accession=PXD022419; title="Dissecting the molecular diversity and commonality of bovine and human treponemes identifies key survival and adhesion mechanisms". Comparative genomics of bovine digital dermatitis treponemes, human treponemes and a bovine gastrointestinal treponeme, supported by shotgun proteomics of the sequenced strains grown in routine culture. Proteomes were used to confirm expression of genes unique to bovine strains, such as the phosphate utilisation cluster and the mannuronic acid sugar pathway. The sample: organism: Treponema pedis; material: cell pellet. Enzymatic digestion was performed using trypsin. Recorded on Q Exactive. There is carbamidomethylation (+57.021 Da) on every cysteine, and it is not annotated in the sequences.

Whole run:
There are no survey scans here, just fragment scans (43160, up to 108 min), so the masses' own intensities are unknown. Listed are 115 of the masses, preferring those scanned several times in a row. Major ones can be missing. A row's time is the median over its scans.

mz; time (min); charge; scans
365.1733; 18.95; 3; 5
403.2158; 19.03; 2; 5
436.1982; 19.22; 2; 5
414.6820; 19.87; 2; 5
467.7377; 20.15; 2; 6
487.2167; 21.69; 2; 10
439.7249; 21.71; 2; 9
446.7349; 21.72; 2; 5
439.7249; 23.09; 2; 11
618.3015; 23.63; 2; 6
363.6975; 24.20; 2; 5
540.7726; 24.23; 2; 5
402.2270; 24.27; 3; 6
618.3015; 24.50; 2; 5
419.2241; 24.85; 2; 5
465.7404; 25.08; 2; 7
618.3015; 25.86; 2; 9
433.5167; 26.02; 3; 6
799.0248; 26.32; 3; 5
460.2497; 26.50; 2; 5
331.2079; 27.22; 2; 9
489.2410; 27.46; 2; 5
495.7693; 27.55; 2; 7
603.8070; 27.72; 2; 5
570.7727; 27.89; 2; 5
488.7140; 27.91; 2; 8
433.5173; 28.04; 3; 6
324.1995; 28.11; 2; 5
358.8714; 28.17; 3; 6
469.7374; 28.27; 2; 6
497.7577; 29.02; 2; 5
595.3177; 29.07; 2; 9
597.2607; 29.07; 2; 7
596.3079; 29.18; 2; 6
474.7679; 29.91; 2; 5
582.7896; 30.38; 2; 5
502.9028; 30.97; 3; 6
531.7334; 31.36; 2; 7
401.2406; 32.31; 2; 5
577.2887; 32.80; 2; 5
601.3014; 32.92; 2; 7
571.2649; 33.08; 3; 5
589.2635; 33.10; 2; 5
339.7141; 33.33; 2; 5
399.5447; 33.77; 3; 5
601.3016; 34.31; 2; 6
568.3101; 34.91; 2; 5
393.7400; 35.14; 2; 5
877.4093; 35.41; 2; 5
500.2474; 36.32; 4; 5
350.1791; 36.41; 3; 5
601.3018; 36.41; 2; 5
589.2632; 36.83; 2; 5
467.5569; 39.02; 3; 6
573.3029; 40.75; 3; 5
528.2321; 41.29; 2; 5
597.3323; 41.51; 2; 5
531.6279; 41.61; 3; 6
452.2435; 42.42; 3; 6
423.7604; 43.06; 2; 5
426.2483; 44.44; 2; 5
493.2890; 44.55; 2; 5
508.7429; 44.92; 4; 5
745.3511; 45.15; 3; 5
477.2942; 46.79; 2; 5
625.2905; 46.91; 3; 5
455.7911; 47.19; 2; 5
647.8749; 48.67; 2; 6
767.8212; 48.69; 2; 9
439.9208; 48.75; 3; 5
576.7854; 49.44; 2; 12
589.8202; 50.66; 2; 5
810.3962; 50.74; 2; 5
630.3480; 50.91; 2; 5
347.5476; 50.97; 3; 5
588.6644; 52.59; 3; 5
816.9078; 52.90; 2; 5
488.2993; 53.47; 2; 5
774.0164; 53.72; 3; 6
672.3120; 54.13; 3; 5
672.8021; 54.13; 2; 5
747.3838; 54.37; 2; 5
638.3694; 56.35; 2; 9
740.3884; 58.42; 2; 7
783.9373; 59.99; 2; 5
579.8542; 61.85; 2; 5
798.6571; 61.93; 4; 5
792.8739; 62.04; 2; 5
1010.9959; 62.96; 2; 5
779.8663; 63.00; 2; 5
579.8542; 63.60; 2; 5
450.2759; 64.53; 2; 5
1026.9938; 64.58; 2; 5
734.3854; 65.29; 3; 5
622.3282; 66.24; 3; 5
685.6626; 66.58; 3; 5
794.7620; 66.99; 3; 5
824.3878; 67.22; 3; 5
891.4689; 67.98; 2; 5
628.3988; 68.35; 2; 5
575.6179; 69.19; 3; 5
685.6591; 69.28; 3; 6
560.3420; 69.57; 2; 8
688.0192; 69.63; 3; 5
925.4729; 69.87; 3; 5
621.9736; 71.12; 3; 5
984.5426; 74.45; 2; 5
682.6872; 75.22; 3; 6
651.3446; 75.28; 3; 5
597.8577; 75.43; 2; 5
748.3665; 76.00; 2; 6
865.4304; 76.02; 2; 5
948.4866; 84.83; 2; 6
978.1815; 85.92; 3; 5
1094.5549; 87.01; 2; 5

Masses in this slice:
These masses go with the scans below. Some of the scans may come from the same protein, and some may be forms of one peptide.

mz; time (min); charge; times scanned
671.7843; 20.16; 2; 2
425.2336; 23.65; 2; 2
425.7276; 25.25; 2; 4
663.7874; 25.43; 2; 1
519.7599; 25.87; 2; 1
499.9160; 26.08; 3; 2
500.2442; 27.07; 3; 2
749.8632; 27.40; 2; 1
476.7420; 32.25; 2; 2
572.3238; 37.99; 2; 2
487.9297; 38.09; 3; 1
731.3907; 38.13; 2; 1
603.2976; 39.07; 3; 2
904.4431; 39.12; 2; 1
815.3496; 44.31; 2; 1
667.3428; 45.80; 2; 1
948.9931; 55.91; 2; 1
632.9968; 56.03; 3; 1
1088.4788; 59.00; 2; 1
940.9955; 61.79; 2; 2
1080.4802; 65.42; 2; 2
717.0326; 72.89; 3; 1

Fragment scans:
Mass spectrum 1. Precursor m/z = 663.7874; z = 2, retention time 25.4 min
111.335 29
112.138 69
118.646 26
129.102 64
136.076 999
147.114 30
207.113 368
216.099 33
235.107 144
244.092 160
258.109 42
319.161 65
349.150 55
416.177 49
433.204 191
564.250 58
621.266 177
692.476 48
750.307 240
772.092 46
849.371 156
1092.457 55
Annotated peaks: 129.10 (y1-H2O), 136.08 (immonium Y), 147.11 (y1), 207.11 (a2), 216.10 (NE-CO internal), 235.11 (b2), 244.09 (NE internal), 319.16 (y3), 349.15 (b3), 416.18 (y4-NH3), 433.20 (y4), 621.27 (y6), 750.31 (y7), 849.37 (y8), 1092.46 (y10)
Candidate: YANEVEGMNGDK
Match probability: 0.99
Alternative assignments: none close
From: Phosphatase/nucleotidase (TPE_0660, S6A320, Treponema pedis)

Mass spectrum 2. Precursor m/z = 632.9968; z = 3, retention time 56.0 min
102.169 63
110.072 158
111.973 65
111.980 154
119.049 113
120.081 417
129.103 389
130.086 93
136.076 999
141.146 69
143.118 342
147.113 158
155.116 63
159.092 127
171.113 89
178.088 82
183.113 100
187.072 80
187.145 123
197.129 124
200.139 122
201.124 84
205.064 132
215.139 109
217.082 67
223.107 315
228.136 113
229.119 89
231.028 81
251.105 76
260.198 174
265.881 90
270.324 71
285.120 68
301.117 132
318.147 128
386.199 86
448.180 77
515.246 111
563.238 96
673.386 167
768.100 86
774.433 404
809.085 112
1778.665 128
Annotated peaks: 129.10 (y1-H2O), 130.09 (y1-NH3), 136.08 (immonium Y), 147.11 (y1), 187.15 (y3(2+)), 223.11 (a2), 251.11 (b2), 260.20 (y2), 301.12 (GEN internal), 318.15 (LM[Oxidation]G internal), 448.18 (b4-H2O), 673.39 (y6), 774.43 (y7)
Candidate: YSNTLM[Oxidation]GINITGENLLK
Match probability: 0.90
Alternative assignments: none close
From: Phosphatase/nucleotidase (TPE_0660, S6A320, Treponema pedis)

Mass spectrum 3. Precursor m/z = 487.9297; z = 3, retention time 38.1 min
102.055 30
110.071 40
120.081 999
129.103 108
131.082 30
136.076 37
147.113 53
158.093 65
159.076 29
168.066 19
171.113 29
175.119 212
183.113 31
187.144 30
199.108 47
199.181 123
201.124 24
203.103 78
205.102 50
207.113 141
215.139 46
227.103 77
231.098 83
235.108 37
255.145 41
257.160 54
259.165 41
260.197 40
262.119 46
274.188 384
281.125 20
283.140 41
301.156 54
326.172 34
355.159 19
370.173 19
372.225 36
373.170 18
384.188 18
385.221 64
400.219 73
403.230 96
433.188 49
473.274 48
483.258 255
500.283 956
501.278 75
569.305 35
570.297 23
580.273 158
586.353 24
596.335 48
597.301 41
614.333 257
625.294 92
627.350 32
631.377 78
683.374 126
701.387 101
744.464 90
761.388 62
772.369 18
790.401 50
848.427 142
Annotated peaks: 102.06 (immonium E), 120.08 (immonium F), 158.09 (y1-NH3), 175.12 (y1), 183.11 (VT-H2O internal), 187.14 (TI-CO internal), 199.11 (PE-CO internal), 201.12 (VT internal), 207.11 (SF-CO internal), 215.14 (TI internal), 227.10 (PE internal), 235.11 (SF internal), 257.16 (y2-NH3), 262.12 (FN internal), 274.19 (y2), 283.14 (b3-H2O), 326.17 (PEV internal), 372.23 (a4), 373.17 (GDVT internal), 385.22 (y3-H2O), 400.22 (b4), 403.23 (y3), 483.26 (b5-H2O), 500.28 (y4), 596.34 (b6-H2O), 597.30 (y5-NH3), 614.33 (y5), 683.37 (b7-H2O), 701.39 (b7), 761.39 (y6), 848.43 (y7)
Candidate: KGDVTISFNPEVR
Match probability: 0.99
Alternative assignments: none close
From: Phosphatase/nucleotidase (TPE_0660, S6A320, Treponema pedis)

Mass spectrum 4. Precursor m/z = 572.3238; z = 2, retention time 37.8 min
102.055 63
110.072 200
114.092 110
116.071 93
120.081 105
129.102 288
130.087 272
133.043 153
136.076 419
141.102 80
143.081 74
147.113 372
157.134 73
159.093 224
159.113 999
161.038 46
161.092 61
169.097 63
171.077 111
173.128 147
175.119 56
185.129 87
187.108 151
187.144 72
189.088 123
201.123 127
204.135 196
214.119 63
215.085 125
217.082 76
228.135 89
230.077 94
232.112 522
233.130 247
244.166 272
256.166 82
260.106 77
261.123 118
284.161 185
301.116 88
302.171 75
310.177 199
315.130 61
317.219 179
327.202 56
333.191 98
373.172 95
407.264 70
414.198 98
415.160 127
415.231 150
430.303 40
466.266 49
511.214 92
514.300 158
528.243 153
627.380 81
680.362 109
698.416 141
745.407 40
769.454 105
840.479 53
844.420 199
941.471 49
Annotated peaks: 129.10 (y1-H2O), 130.09 (y1-NH3), 147.11 (y1), 159.11 (a2), 169.10 (b2-H2O), 187.11 (b2), 204.14 (y2), 301.12 (NDA internal), 317.22 (y3), 414.20 (DANL internal), 415.16 (NDAN internal), 430.30 (y4)
Candidate: SVNDANLIIGK
Match probability: 0.99
Alternative assignments: none close
From: Phosphatase/nucleotidase (TPE_0660, S6A320, Treponema pedis)
Probably mixed in: STLAAAIVGNPK, charge 2, m/z 571.33; its peaks: 189.09 (b2), 244.17 (y2), 302.17 (b3), 415.23 (y4), 514.30 (y5), 627.38 (y6), 698.42 (y7), 769.45 (y8)

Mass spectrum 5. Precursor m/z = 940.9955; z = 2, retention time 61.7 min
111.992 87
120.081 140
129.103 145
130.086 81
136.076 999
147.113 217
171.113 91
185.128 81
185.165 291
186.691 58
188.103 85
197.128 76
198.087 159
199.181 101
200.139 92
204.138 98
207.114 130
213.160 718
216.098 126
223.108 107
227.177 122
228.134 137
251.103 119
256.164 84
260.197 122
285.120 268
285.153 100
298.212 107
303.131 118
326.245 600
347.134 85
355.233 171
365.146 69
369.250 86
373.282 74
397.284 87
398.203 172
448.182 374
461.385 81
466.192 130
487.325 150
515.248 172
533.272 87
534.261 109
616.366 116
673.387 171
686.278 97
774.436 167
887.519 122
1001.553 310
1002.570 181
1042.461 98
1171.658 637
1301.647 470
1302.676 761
Relative to scan 2, the neutral mass is about 15.99 Da lighter. The peaks in common include that scan's b2, y1, y2, y6 and y7.
Annotated peaks: 129.10 (y1-H2O), 130.09 (y1-NH3), 136.08 (immonium Y), 147.11 (y1), 223.11 (a2), 251.10 (b2), 260.20 (y2), 285.12 (SNT-H2O internal), 303.13 (SNT internal), 347.13 (b3-H2O), 365.15 (b3), 373.28 (y3), 448.18 (b4-H2O), 466.19 (b4), 487.33 (y4), 616.37 (y5), 673.39 (y6), 774.44 (y7), 887.52 (y8), 1171.66 (y11)
Candidate: YSNTLMGINITGENLLK
Match probability: 0.99
Alternative assignments: none close
From: Phosphatase/nucleotidase (TPE_0660, S6A320, Treponema pedis)

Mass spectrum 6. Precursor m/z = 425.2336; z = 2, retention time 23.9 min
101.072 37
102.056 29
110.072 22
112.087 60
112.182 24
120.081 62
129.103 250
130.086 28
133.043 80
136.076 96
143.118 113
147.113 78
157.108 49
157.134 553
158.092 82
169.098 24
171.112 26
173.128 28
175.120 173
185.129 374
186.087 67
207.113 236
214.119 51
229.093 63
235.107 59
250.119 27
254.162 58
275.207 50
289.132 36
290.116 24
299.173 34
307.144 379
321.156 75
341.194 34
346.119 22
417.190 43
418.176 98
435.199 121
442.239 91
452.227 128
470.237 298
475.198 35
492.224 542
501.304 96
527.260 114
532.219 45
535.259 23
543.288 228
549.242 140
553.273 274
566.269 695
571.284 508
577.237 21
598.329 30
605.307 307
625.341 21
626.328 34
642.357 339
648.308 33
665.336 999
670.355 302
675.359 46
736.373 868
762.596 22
Annotated peaks: 112.09 (immonium R-NH3), 136.08 (immonium Y), 143.12 (AV-CO internal), 157.11 (y1-H2O), 157.13 (a2), 158.09 (y1-NH3), 171.11 (AV internal), 175.12 (y1), 185.13 (b2), 214.12 (VN internal), 229.09 (NN internal), 321.16 (y2-NH3), 435.20 (y3-NH3), 452.23 (y3), 549.24 (y4-NH3), 566.27 (y4), 648.31 (y5-NH3), 665.34 (y5), 736.37 (y6)
Candidate: LAVNNYR
Match probability: 0.99
Alternative assignments: none close
From: Phosphatase/nucleotidase (TPE_0660, S6A320, Treponema pedis)

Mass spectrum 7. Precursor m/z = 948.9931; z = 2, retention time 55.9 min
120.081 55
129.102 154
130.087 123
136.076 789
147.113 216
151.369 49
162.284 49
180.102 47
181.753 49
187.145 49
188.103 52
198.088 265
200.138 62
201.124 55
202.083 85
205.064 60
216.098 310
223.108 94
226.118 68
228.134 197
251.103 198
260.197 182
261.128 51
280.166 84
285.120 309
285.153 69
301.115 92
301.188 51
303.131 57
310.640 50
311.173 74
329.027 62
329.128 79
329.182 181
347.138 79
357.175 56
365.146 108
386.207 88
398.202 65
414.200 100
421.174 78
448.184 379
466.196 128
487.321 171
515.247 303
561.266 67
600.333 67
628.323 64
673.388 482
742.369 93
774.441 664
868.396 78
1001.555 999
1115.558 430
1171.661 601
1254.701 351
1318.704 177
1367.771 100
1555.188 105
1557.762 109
Same neutral mass as scan 2, at another charge and at about the same time. The peaks in common include that scan's b2, y1, y2, y6 and y7.
Annotated peaks: 129.10 (y1-H2O), 130.09 (y1-NH3), 136.08 (immonium Y), 147.11 (y1), 188.10 (NT-CO internal), 198.09 (NT-H2O internal), 200.14 (IN-CO internal), 202.08 (SN internal), 205.06 (M[Oxidation]G internal), 216.10 (NT internal), 223.11 (a2), 228.13 (IN internal), 251.10 (b2), 260.20 (y2), 261.13 (LM[Oxidation] internal), 285.12 (SNT-H2O internal), 301.12 (GEN internal), 303.13 (SNT internal), 311.17 (NTL-H2O internal), 329.18 (NTL internal), 347.14 (b3-H2O), 357.18 (ENL internal), 365.15 (b3), 414.20 (GENL internal), 448.18 (b4-H2O), 466.20 (b4), 487.32 (y4), 561.27 (b5-H2O), 673.39 (y6), 774.44 (y7), 1001.56 (y9), 1171.66 (y11), 1254.70 (y12-CH4SO), 1318.70 (y12)
Candidate: YSNTLM[Oxidation]GINITGENLLK
Match probability: 0.99
Alternative assignments: none close
From: Phosphatase/nucleotidase (TPE_0660, S6A320, Treponema pedis)

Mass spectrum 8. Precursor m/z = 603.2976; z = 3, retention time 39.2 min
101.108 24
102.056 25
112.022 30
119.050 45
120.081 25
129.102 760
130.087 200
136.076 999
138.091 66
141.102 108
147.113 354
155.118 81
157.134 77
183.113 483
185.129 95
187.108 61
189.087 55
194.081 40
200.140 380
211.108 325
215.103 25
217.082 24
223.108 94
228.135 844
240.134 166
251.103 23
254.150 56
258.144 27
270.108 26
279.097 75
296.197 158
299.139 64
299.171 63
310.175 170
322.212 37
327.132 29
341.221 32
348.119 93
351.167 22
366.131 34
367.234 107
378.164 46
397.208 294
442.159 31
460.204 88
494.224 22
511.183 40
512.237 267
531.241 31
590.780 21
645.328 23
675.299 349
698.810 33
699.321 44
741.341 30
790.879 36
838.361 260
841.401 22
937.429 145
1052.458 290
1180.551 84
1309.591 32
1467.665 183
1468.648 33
Annotated peaks: 101.11 (immonium K), 102.06 (immonium E), 129.10 (y1-H2O), 130.09 (y1-NH3), 136.08 (immonium Y), 147.11 (y1), 157.13 (LA-CO internal), 185.13 (LA internal), 187.11 (DV-CO internal), 189.09 (SE-CO internal), 200.14 (a2), 211.11 (b2-NH3), 215.10 (DV internal), 217.08 (SE internal), 223.11 (SY-CO internal), 228.14 (b2), 240.13 (EK-H2O internal), 251.10 (SY internal), 258.14 (EK internal), 279.10 (YD internal), 299.14 (YY-CO internal), 299.17 (NLA internal), 310.18 (y2), 327.13 (YY internal), 341.22 (b3), 348.12 (YDS-H2O internal), 366.13 (YDS internal), 378.16 (DVY internal), 397.21 (y3), 442.16 (YYD internal), 460.20 (SEKD internal), 494.22 (y4-H2O), 512.24 (y4), 590.78 (y9(2+)), 675.30 (y5), 741.34 (b13-NH3(2+)), 790.88 (y13(2+)), 838.36 (y6), 937.43 (y7), 1052.46 (y8), 1180.55 (y9), 1309.59 (y10), 1467.67 (y12)
Candidate: LNLASEKDVYYDSYK
Match probability: 0.99
Alternative assignments: none close
From: Phosphatase/nucleotidase (TPE_0660, S6A320, Treponema pedis)

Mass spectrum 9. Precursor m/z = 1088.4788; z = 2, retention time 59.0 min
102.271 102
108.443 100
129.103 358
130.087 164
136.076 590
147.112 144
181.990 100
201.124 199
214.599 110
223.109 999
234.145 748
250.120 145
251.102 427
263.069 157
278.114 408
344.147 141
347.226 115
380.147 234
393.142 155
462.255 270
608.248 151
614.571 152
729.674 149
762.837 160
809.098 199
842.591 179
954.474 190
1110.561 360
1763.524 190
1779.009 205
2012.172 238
Annotated peaks: 129.10 (y1-H2O), 130.09 (y1-NH3), 136.08 (immonium Y), 147.11 (y1), 201.12 (VT internal), 223.11 (a2), 234.15 (y2), 250.12 (YN-CO internal), 251.10 (b2), 263.07 (DM[Oxidation] internal), 278.11 (YN internal), 344.15 (DID internal), 347.23 (y3), 393.14 (NYD internal), 462.26 (y4), 954.47 (y8), 1110.56 (y10)
Candidate: SYNYDM[Oxidation]FEGVTYDIDISK
Match probability: 0.90
Alternative assignments: none close
From: Phosphatase/nucleotidase (TPE_0660, S6A320, Treponema pedis)

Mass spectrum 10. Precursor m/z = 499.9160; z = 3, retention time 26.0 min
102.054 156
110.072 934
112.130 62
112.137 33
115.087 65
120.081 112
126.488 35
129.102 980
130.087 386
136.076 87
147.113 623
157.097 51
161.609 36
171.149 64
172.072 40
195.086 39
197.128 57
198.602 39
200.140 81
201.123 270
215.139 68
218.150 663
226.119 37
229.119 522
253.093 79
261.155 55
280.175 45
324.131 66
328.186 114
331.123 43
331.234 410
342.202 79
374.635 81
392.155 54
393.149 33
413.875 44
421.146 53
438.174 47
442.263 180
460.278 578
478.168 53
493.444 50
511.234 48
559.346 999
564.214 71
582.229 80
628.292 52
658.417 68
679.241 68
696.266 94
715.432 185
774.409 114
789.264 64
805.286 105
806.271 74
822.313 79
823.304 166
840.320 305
Annotated peaks: 102.05 (immonium E), 110.07 (immonium H), 129.10 (y1-H2O), 130.09 (y1-NH3), 147.11 (y1), 157.10 (GV internal), 172.07 (b2), 195.09 (HG internal), 200.14 (y2-H2O), 201.12 (y2-NH3), 218.15 (y2), 229.12 (VE internal), 280.18 (y5(2+)), 324.13 (GEH internal), 328.19 (VVE internal), 331.23 (y3), 342.20 (VEI internal), 392.16 (b8(2+)), 421.15 (b4-NH3), 438.17 (b4), 442.26 (y4-H2O), 460.28 (y4), 478.17 (b5-NH3), 559.35 (y5), 564.21 (b6-H2O), 582.23 (b6), 658.42 (y6), 679.24 (b7-NH3), 696.27 (b7), 715.43 (y7), 822.31 (b9-H2O), 823.30 (b9-NH3), 840.32 (b9)
Candidate: NGEHGSNSGVVEIAK
Match probability: 0.99
Alternative assignments: none close
From: Phosphatase/nucleotidase (TPE_0660, S6A320, Treponema pedis)

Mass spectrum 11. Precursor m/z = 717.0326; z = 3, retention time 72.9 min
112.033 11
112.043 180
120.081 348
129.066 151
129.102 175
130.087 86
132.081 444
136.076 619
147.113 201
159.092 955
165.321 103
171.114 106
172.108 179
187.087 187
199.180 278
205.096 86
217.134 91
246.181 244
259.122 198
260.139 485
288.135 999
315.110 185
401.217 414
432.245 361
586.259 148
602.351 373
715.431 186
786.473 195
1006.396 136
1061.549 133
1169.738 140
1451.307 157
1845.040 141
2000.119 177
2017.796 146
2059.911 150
Annotated peaks: 129.10 (y1-H2O), 130.09 (y1-NH3), 136.08 (immonium Y), 147.11 (y1), 159.09 (immonium W), 171.11 (AV internal), 246.18 (y2), 260.14 (a2), 288.14 (b2), 315.11 (PGC internal), 401.22 (b3), 432.25 (y4), 602.35 (y6), 715.43 (y7), 786.47 (y8)
Candidate: TWIIEPGCYGWALAVGEVK
Match probability: 0.90
Alternative assignments: none close
From: Phosphatase/nucleotidase (TPE_0660, S6A320, Treponema pedis)

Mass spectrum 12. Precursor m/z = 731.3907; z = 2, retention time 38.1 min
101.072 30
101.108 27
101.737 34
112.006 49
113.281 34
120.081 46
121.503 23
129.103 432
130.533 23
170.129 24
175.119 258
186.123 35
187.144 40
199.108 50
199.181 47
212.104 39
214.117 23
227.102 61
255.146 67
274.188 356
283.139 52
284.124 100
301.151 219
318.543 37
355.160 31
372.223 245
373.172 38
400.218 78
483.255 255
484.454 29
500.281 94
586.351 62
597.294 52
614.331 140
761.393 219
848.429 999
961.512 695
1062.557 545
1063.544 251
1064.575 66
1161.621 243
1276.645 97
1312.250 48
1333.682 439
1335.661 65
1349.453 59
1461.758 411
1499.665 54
Same neutral mass as scan 3, in a different charge state and at about the same time. Shared peaks include scan 3's b4, y1, y2, y4, y5, y6 and y7.
Annotated peaks: 101.11 (a1), 120.08 (immonium F), 175.12 (y1), 186.12 (b2), 199.11 (PE-CO internal), 212.10 (NP internal), 227.10 (PE internal), 274.19 (y2), 283.14 (b3-H2O), 284.12 (b3-NH3), 301.15 (b3), 372.22 (a4), 373.17 (GDVT internal), 400.22 (b4), 483.26 (b5-H2O), 500.28 (y4), 597.29 (y5-NH3), 614.33 (y5), 761.39 (y6), 848.43 (y7), 961.51 (y8), 1062.56 (y9), 1161.62 (y10), 1276.65 (y11), 1333.68 (y12)
Candidate: KGDVTISFNPEVR
Match probability: 0.99
Alternative assignments: none close
From: Phosphatase/nucleotidase (TPE_0660, S6A320, Treponema pedis)

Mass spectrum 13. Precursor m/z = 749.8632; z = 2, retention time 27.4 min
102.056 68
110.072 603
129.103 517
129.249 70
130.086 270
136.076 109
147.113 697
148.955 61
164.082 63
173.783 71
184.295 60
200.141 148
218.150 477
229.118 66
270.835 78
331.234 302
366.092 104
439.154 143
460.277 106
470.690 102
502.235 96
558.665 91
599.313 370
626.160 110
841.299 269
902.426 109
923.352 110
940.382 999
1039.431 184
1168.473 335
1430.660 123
Compared with scan 10, this peptide measures about 0.99 Da heavier. The peaks in common include scan 10's y1, y2, y3 and y4. Shifted by that mass: that scan's b4 to 439.15, b9 to 841.30.
Annotated peaks: 102.06 (immonium E), 110.07 (immonium H), 129.10 (y1-H2O), 130.09 (y1-NH3), 147.11 (y1), 200.14 (y2-H2O), 218.15 (y2), 229.12 (VE internal), 331.23 (y3), 439.15 (b4), 460.28 (y4), 470.69 (b10(2+)), 599.31 (y12(2+)), 841.30 (b9), 923.35 (b10-NH3), 940.38 (b10), 1039.43 (b11), 1168.47 (b12)
Candidate: N[Deamidated]GEHGSNSGVVEIAK
Match probability: 0.98
Alternative assignments: none close
From: Phosphatase/nucleotidase (TPE_0660, S6A320, Treponema pedis)

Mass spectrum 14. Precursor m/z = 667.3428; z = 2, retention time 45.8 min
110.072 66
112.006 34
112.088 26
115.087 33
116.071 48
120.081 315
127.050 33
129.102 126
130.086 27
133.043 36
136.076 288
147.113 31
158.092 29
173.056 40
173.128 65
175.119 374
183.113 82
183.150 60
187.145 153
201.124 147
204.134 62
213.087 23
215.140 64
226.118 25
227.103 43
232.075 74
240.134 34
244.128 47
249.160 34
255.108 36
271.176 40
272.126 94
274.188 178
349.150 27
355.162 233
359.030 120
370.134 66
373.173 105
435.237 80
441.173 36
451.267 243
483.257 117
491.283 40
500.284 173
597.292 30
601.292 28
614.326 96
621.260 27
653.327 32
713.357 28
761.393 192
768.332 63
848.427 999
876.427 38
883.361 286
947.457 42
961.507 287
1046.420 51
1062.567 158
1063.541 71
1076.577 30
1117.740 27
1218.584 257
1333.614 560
Against scan 12, this peptide measures about 128.10 Da lighter. Recurring here: that scan's y1, y2, y4, y5, y6, y7, y8 and y9. Moved by the same mass: that scan's b3 to 173.06 (b2 here), b4 to 272.13 (b3 here).
Annotated peaks: 112.09 (immonium R-NH3), 120.08 (immonium F), 158.09 (y1-NH3), 173.06 (b2), 173.13 (VT-CO internal), 175.12 (y1), 183.11 (VT-H2O internal), 187.15 (TI-CO internal), 201.12 (VT internal), 215.14 (TI internal), 227.10 (PE internal), 244.13 (a3), 272.13 (b3), 274.19 (y2), 349.15 (SFN internal), 355.16 (b4-H2O), 373.17 (b4), 483.26 (y4-NH3), 500.28 (y4), 614.33 (y5), 761.39 (y6), 848.43 (y7), 961.51 (y8), 1062.57 (y9)
Candidate: GDVTISFNPEVR
Match probability: 0.99
Alternative assignments: none close
From: Phosphatase/nucleotidase (TPE_0660, S6A320, Treponema pedis)
Probably mixed in: DRDAYFDYLR, charge 2, m/z 667.31; its peaks: 451.27 (y3), 621.26 (b5), 768.33 (b6), 876.43 (y6), 883.36 (b7), 1046.42 (b8)

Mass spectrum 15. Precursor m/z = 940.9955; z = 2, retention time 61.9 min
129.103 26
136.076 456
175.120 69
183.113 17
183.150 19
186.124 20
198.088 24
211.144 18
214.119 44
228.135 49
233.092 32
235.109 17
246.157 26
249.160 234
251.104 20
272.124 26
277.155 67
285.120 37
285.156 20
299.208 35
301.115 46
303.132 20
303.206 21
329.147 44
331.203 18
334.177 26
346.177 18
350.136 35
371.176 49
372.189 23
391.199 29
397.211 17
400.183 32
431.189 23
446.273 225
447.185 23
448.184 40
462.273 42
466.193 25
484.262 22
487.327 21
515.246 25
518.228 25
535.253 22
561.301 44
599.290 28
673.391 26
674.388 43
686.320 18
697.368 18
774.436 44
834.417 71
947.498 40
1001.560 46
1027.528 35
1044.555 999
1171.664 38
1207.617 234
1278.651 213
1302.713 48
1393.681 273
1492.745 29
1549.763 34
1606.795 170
The same precursor as scan 5 and at about the same time. Shared peaks include that scan's b2, b4, y4, y6, y7 and y11.
Annotated peaks: 129.10 (y1-H2O), 136.08 (immonium Y), 233.09 (b2-H2O), 251.10 (b2), 448.18 (b4-H2O), 466.19 (b4), 487.33 (y4), 673.39 (y6), 774.44 (y7), 1001.56 (y9), 1171.66 (y11), 1302.71 (y12)
Candidate: YSNTLMGINITGENLLK
Match probability: 0.99
Alternative assignments: none close
From: Phosphatase/nucleotidase (TPE_0660, S6A320, Treponema pedis)

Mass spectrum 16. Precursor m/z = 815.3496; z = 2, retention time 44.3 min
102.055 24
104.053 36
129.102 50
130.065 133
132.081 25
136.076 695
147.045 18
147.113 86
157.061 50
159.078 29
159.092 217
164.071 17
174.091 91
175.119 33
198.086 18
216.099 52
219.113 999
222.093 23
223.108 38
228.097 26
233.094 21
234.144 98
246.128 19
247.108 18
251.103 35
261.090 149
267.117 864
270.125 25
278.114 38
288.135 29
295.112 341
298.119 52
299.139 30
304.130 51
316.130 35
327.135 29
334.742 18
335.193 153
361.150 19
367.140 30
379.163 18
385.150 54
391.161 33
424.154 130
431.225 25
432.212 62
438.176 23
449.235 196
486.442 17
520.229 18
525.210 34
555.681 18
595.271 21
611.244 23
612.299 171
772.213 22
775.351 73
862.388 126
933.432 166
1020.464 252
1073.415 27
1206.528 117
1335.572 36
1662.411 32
Annotated peaks: 102.06 (immonium E), 104.05 (immonium M), 129.10 (y1-H2O), 136.08 (immonium Y), 147.11 (y1), 159.09 (immonium W), 198.09 (NT-H2O internal), 216.10 (NT internal), 223.11 (SY-CO internal), 233.09 (ME-CO internal), 234.14 (y2), 251.10 (SY internal), 261.09 (ME internal), 267.12 (a2), 278.11 (YN internal), 288.14 (EW-CO internal), 295.11 (b2), 298.12 (EW-H2O internal), 299.14 (YY-CO internal), 316.13 (EW internal), 327.14 (YY internal), 335.19 (y3), 361.15 (YNT-H2O internal), 379.16 (YNT internal), 424.15 (b3), 431.23 (y4-H2O), 432.21 (y4-NH3), 449.24 (y4), 595.27 (y5-NH3), 612.30 (y5), 862.39 (y7), 933.43 (y8), 1020.46 (y9)
Candidate: YMEWSASYYNTSK
Match probability: 0.99
Alternative assignments: none close
From: Phosphatase/nucleotidase (TPE_0660, S6A320, Treponema pedis)

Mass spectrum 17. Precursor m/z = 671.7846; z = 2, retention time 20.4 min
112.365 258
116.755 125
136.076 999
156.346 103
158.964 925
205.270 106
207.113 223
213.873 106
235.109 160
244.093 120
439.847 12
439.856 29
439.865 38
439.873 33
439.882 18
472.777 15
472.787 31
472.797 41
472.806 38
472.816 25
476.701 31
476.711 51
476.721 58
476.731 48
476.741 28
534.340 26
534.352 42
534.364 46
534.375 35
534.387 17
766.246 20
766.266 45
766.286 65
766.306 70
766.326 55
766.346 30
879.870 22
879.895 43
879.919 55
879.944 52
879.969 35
Annotated peaks: 136.08 (immonium Y), 207.11 (a2), 235.11 (b2), 766.31 (y7)
Candidate: YANEVEGM[Oxidation]NGDK
Match probability: 0.60
Alternative assignments: none close
From: Phosphatase/nucleotidase (TPE_0660, S6A320, Treponema pedis), if the peptide is right

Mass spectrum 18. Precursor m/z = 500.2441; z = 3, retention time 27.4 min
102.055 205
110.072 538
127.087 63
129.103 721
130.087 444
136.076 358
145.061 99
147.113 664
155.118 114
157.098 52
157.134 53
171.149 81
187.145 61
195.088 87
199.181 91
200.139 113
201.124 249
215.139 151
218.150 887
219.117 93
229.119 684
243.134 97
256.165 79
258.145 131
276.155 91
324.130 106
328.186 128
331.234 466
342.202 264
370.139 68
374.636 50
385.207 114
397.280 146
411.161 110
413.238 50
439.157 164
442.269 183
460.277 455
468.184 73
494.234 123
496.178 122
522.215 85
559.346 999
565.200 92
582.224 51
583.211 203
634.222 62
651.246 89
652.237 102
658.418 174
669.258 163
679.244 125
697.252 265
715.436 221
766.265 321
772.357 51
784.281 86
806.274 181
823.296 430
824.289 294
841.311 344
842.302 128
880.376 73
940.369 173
The same neutral mass as scan 13, at another charge and at about the same time. Shared peaks include that scan's b4, b9, b10, y1, y2, y3 and y4.
Annotated peaks: 102.06 (immonium E), 110.07 (immonium H), 129.10 (y1-H2O), 130.09 (y1-NH3), 145.06 (a2), 147.11 (y1), 157.10 (GV internal), 195.09 (HG internal), 200.14 (y2-H2O), 201.12 (y2-NH3), 215.14 (EI-CO internal), 218.15 (y2), 229.12 (VE internal), 243.13 (EI internal), 256.17 (GVV internal), 324.13 (GEH internal), 328.19 (VVE internal), 331.23 (y3), 342.20 (VEI internal), 385.21 (GVVE internal), 411.16 (a4), 413.24 (VEIA internal), 439.16 (b4), 442.27 (y4-H2O), 460.28 (y4), 468.18 (a5), 494.23 (prec-H2O(3+)), 496.18 (b5), 559.35 (y5), 565.20 (b6-H2O), 583.21 (b6), 658.42 (y6), 669.26 (a7), 679.24 (b7-H2O), 697.25 (b7), 715.44 (y7), 784.28 (b8), 823.30 (b9-H2O), 824.29 (b9-NH3), 841.31 (b9), 940.37 (b10)
Candidate: N[Deamidated]GEHGSNSGVVEIAK
Match probability: 0.98
Alternative assignments: none close
From: Phosphatase/nucleotidase (TPE_0660, S6A320, Treponema pedis)

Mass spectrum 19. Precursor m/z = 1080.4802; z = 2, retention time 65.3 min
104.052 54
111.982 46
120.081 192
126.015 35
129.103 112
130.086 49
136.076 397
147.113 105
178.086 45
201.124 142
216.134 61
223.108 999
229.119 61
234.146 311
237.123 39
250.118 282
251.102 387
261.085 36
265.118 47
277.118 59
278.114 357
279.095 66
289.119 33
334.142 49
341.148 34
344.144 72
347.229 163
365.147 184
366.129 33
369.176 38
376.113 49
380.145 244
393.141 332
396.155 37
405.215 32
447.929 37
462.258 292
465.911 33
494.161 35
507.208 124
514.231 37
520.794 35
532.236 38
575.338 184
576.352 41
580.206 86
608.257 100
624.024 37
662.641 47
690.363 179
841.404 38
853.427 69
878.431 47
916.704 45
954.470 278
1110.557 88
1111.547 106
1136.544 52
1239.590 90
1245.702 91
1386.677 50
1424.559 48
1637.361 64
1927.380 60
Against scan 9, the neutral mass is about 16.00 Da lighter. Recurring here: scan 9's b2, y1, y2, y3, y4, y8 and y10.
Annotated peaks: 104.05 (immonium M), 120.08 (immonium F), 129.10 (y1-H2O), 130.09 (y1-NH3), 136.08 (immonium Y), 147.11 (y1), 201.12 (VT internal), 216.13 (y2-H2O), 223.11 (a2), 229.12 (DI internal), 234.15 (y2), 237.12 (TY-CO internal), 250.12 (YN-CO internal), 251.10 (b2), 265.12 (TY internal), 277.12 (FE internal), 278.11 (YN internal), 279.10 (YD internal), 344.14 (DID internal), 347.23 (y3), 365.15 (b3), 380.15 (TYD internal), 393.14 (NYD internal), 462.26 (y4), 507.21 (YDID internal), 575.34 (y5), 690.36 (y6), 853.43 (y7), 954.47 (y8), 1110.56 (y10), 1239.59 (y11), 1386.68 (y12)
Candidate: SYNYDMFEGVTYDIDISK
Match probability: 0.99
Alternative assignments: none close
From: Phosphatase/nucleotidase (TPE_0660, S6A320, Treponema pedis)

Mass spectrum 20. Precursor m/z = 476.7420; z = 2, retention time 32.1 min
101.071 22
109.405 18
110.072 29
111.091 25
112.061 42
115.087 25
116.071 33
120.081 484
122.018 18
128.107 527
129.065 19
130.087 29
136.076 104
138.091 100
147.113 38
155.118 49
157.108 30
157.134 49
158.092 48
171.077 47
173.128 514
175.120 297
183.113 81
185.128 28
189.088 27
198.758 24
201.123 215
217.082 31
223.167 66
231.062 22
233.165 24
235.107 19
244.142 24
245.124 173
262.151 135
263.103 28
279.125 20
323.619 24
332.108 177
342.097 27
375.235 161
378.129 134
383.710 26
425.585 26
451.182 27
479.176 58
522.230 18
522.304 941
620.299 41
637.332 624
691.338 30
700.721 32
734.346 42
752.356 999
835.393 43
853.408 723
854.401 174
Annotated peaks: 120.08 (immonium F), 157.11 (y1-H2O), 158.09 (y1-NH3), 173.13 (a2), 175.12 (y1), 183.11 (b2-H2O), 189.09 (TD-CO internal), 201.12 (b2), 217.08 (TD internal), 231.06 (DD internal), 235.11 (DF-CO internal), 244.14 (y2-H2O), 245.12 (y2-NH3), 262.15 (y2), 263.10 (DF internal), 332.11 (TDD internal), 375.24 (y3), 378.13 (DDF internal), 479.18 (TDDF internal), 522.30 (y4), 620.30 (y5-NH3), 637.33 (y5), 691.34 (b6), 734.35 (y6-H2O), 752.36 (y6), 835.39 (y7-H2O), 853.41 (y7)
Candidate: VTDDFISR
Match probability: 0.99
Alternative assignments: none close
From: Phosphatase/nucleotidase (TPE_0660, S6A320, Treponema pedis)

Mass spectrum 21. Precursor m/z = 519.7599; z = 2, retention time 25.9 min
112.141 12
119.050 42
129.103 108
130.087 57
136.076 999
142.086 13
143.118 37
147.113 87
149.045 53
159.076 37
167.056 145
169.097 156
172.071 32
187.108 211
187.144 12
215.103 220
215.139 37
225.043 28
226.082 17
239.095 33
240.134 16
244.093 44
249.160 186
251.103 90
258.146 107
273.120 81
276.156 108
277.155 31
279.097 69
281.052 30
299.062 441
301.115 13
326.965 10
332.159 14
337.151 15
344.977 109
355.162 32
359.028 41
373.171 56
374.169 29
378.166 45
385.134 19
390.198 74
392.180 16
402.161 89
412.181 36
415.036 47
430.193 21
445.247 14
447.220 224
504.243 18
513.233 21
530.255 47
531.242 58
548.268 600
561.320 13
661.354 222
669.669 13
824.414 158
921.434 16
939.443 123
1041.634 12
Annotated peaks: 129.10 (y1-H2O), 130.09 (y1-NH3), 136.08 (immonium Y), 147.11 (y1), 159.08 (TG internal), 172.07 (GN internal), 187.11 (a2), 187.14 (IT-CO internal), 215.10 (b2), 215.14 (IT internal), 226.08 (NE-H2O internal), 244.09 (NE internal), 249.16 (YI-CO internal), 251.10 (DY-CO internal), 258.15 (y2-H2O), 273.12 (TGN internal), 276.16 (y2), 277.16 (YI internal), 279.10 (DY internal), 301.12 (GNE internal), 373.17 (y3-NH3), 378.17 (b3), 390.20 (y3), 392.18 (DYI internal), 402.16 (TGNE internal), 430.19 (y4-NH3), 447.22 (y4), 530.26 (y5-H2O), 531.24 (y5-NH3), 548.27 (y5), 661.35 (y6), 824.41 (y7), 921.43 (y8-H2O), 939.44 (y8)
Candidate: VDYITGNEK
Match probability: 0.99
Alternative assignments: none close
From: Phosphatase/nucleotidase (TPE_0660, S6A320, Treponema pedis)

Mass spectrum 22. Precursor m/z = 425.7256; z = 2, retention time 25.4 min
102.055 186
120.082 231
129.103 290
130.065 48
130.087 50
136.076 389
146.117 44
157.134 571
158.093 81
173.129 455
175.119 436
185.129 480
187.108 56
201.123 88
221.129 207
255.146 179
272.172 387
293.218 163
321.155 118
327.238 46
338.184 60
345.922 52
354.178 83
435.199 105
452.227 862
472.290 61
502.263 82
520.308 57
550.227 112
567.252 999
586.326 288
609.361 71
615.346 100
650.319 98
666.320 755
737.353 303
Relative to scan 6, this peptide measures about 0.98 Da heavier. Recurring here: that scan's b2, y1 and y3. Moved by the same mass: that scan's y4 to 567.25, y5 to 666.32, y6 to 737.35.
Annotated peaks: 136.08 (immonium Y), 157.13 (a2), 158.09 (y1-NH3), 175.12 (y1), 185.13 (b2), 321.16 (y2-NH3), 338.18 (y2), 435.20 (y3-NH3), 452.23 (y3), 550.23 (y4-NH3), 567.25 (y4), 666.32 (y5), 737.35 (y6)
Candidate: LAVN[Deamidated]NYR
Match probability: 0.99
Alternative assignments: none close
From: Phosphatase/nucleotidase (TPE_0660, S6A320, Treponema pedis)

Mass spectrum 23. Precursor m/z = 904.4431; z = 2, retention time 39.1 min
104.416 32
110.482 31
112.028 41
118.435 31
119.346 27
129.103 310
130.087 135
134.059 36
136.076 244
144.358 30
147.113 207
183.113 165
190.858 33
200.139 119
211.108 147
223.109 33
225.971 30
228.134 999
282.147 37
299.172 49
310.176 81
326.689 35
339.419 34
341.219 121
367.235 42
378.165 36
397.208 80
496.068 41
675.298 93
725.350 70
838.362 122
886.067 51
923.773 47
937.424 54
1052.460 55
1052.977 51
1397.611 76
The same neutral mass as scan 8, at another charge and at about the same time. Shared peaks include that scan's b3, y1, y2, y3, y5, y6, y7 and y8.
Annotated peaks: 129.10 (y1-H2O), 130.09 (y1-NH3), 136.08 (immonium Y), 147.11 (y1), 200.14 (a2), 211.11 (b2-NH3), 228.13 (b2), 299.17 (NLA internal), 310.18 (y2), 341.22 (b3), 378.17 (DVY internal), 397.21 (y3), 675.30 (y5), 838.36 (y6), 937.42 (y7), 1052.46 (y8)
Candidate: LNLASEKDVYYDSYK
Match probability: 0.99
Alternative assignments: none close
From: Phosphatase/nucleotidase (TPE_0660, S6A320, Treponema pedis)

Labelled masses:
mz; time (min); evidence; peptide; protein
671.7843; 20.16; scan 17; YANEVEGM[Oxidation]NGDK (uncertain); Phosphatase/nucleotidase (S6A320), if the peptide is right
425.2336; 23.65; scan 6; LAVNNYR; Phosphatase/nucleotidase (S6A320)
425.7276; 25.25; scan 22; LAVN[Deamidated]NYR; Phosphatase/nucleotidase (S6A320)
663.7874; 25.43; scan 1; YANEVEGMNGDK; Phosphatase/nucleotidase (S6A320)
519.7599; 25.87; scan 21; VDYITGNEK; Phosphatase/nucleotidase (S6A320)
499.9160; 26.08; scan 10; NGEHGSNSGVVEIAK; Phosphatase/nucleotidase (S6A320)
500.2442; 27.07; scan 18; N[Deamidated]GEHGSNSGVVEIAK; Phosphatase/nucleotidase (S6A320)
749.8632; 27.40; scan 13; N[Deamidated]GEHGSNSGVVEIAK; Phosphatase/nucleotidase (S6A320)
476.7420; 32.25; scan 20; VTDDFISR; Phosphatase/nucleotidase (S6A320)
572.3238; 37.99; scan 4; SVNDANLIIGK; Phosphatase/nucleotidase (S6A320)
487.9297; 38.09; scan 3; KGDVTISFNPEVR; Phosphatase/nucleotidase (S6A320)
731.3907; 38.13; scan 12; KGDVTISFNPEVR; Phosphatase/nucleotidase (S6A320)
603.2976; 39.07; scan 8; LNLASEKDVYYDSYK; Phosphatase/nucleotidase (S6A320)
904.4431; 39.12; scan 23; LNLASEKDVYYDSYK; Phosphatase/nucleotidase (S6A320)
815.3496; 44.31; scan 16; YMEWSASYYNTSK; Phosphatase/nucleotidase (S6A320)
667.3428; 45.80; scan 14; GDVTISFNPEVR; Phosphatase/nucleotidase (S6A320)
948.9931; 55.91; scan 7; YSNTLM[Oxidation]GINITGENLLK; Phosphatase/nucleotidase (S6A320)
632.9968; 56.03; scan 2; YSNTLM[Oxidation]GINITGENLLK; Phosphatase/nucleotidase (S6A320)
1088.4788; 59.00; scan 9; SYNYDM[Oxidation]FEGVTYDIDISK; Phosphatase/nucleotidase (S6A320)
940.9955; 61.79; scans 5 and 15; YSNTLMGINITGENLLK; Phosphatase/nucleotidase (S6A320)
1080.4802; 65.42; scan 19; SYNYDMFEGVTYDIDISK; Phosphatase/nucleotidase (S6A320)
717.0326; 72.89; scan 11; TWIIEPGCYGWALAVGEVK; Phosphatase/nucleotidase (S6A320)

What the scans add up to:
- Scans 1, 2, 3, 4, 5, 6, 7, 8, 9, 10, 11, 12, 13, 14, 15, 16, 18, 19, 20, 21, 22 and 23: 13 peptides of Phosphatase/nucleotidase (TPE_0660, S6A320, Treponema pedis). These scans cover residues 260-274, 291-321, 361-388, 446-506, 530-536 and 543-557 of its 636 residues. Scan 17 may belong here too.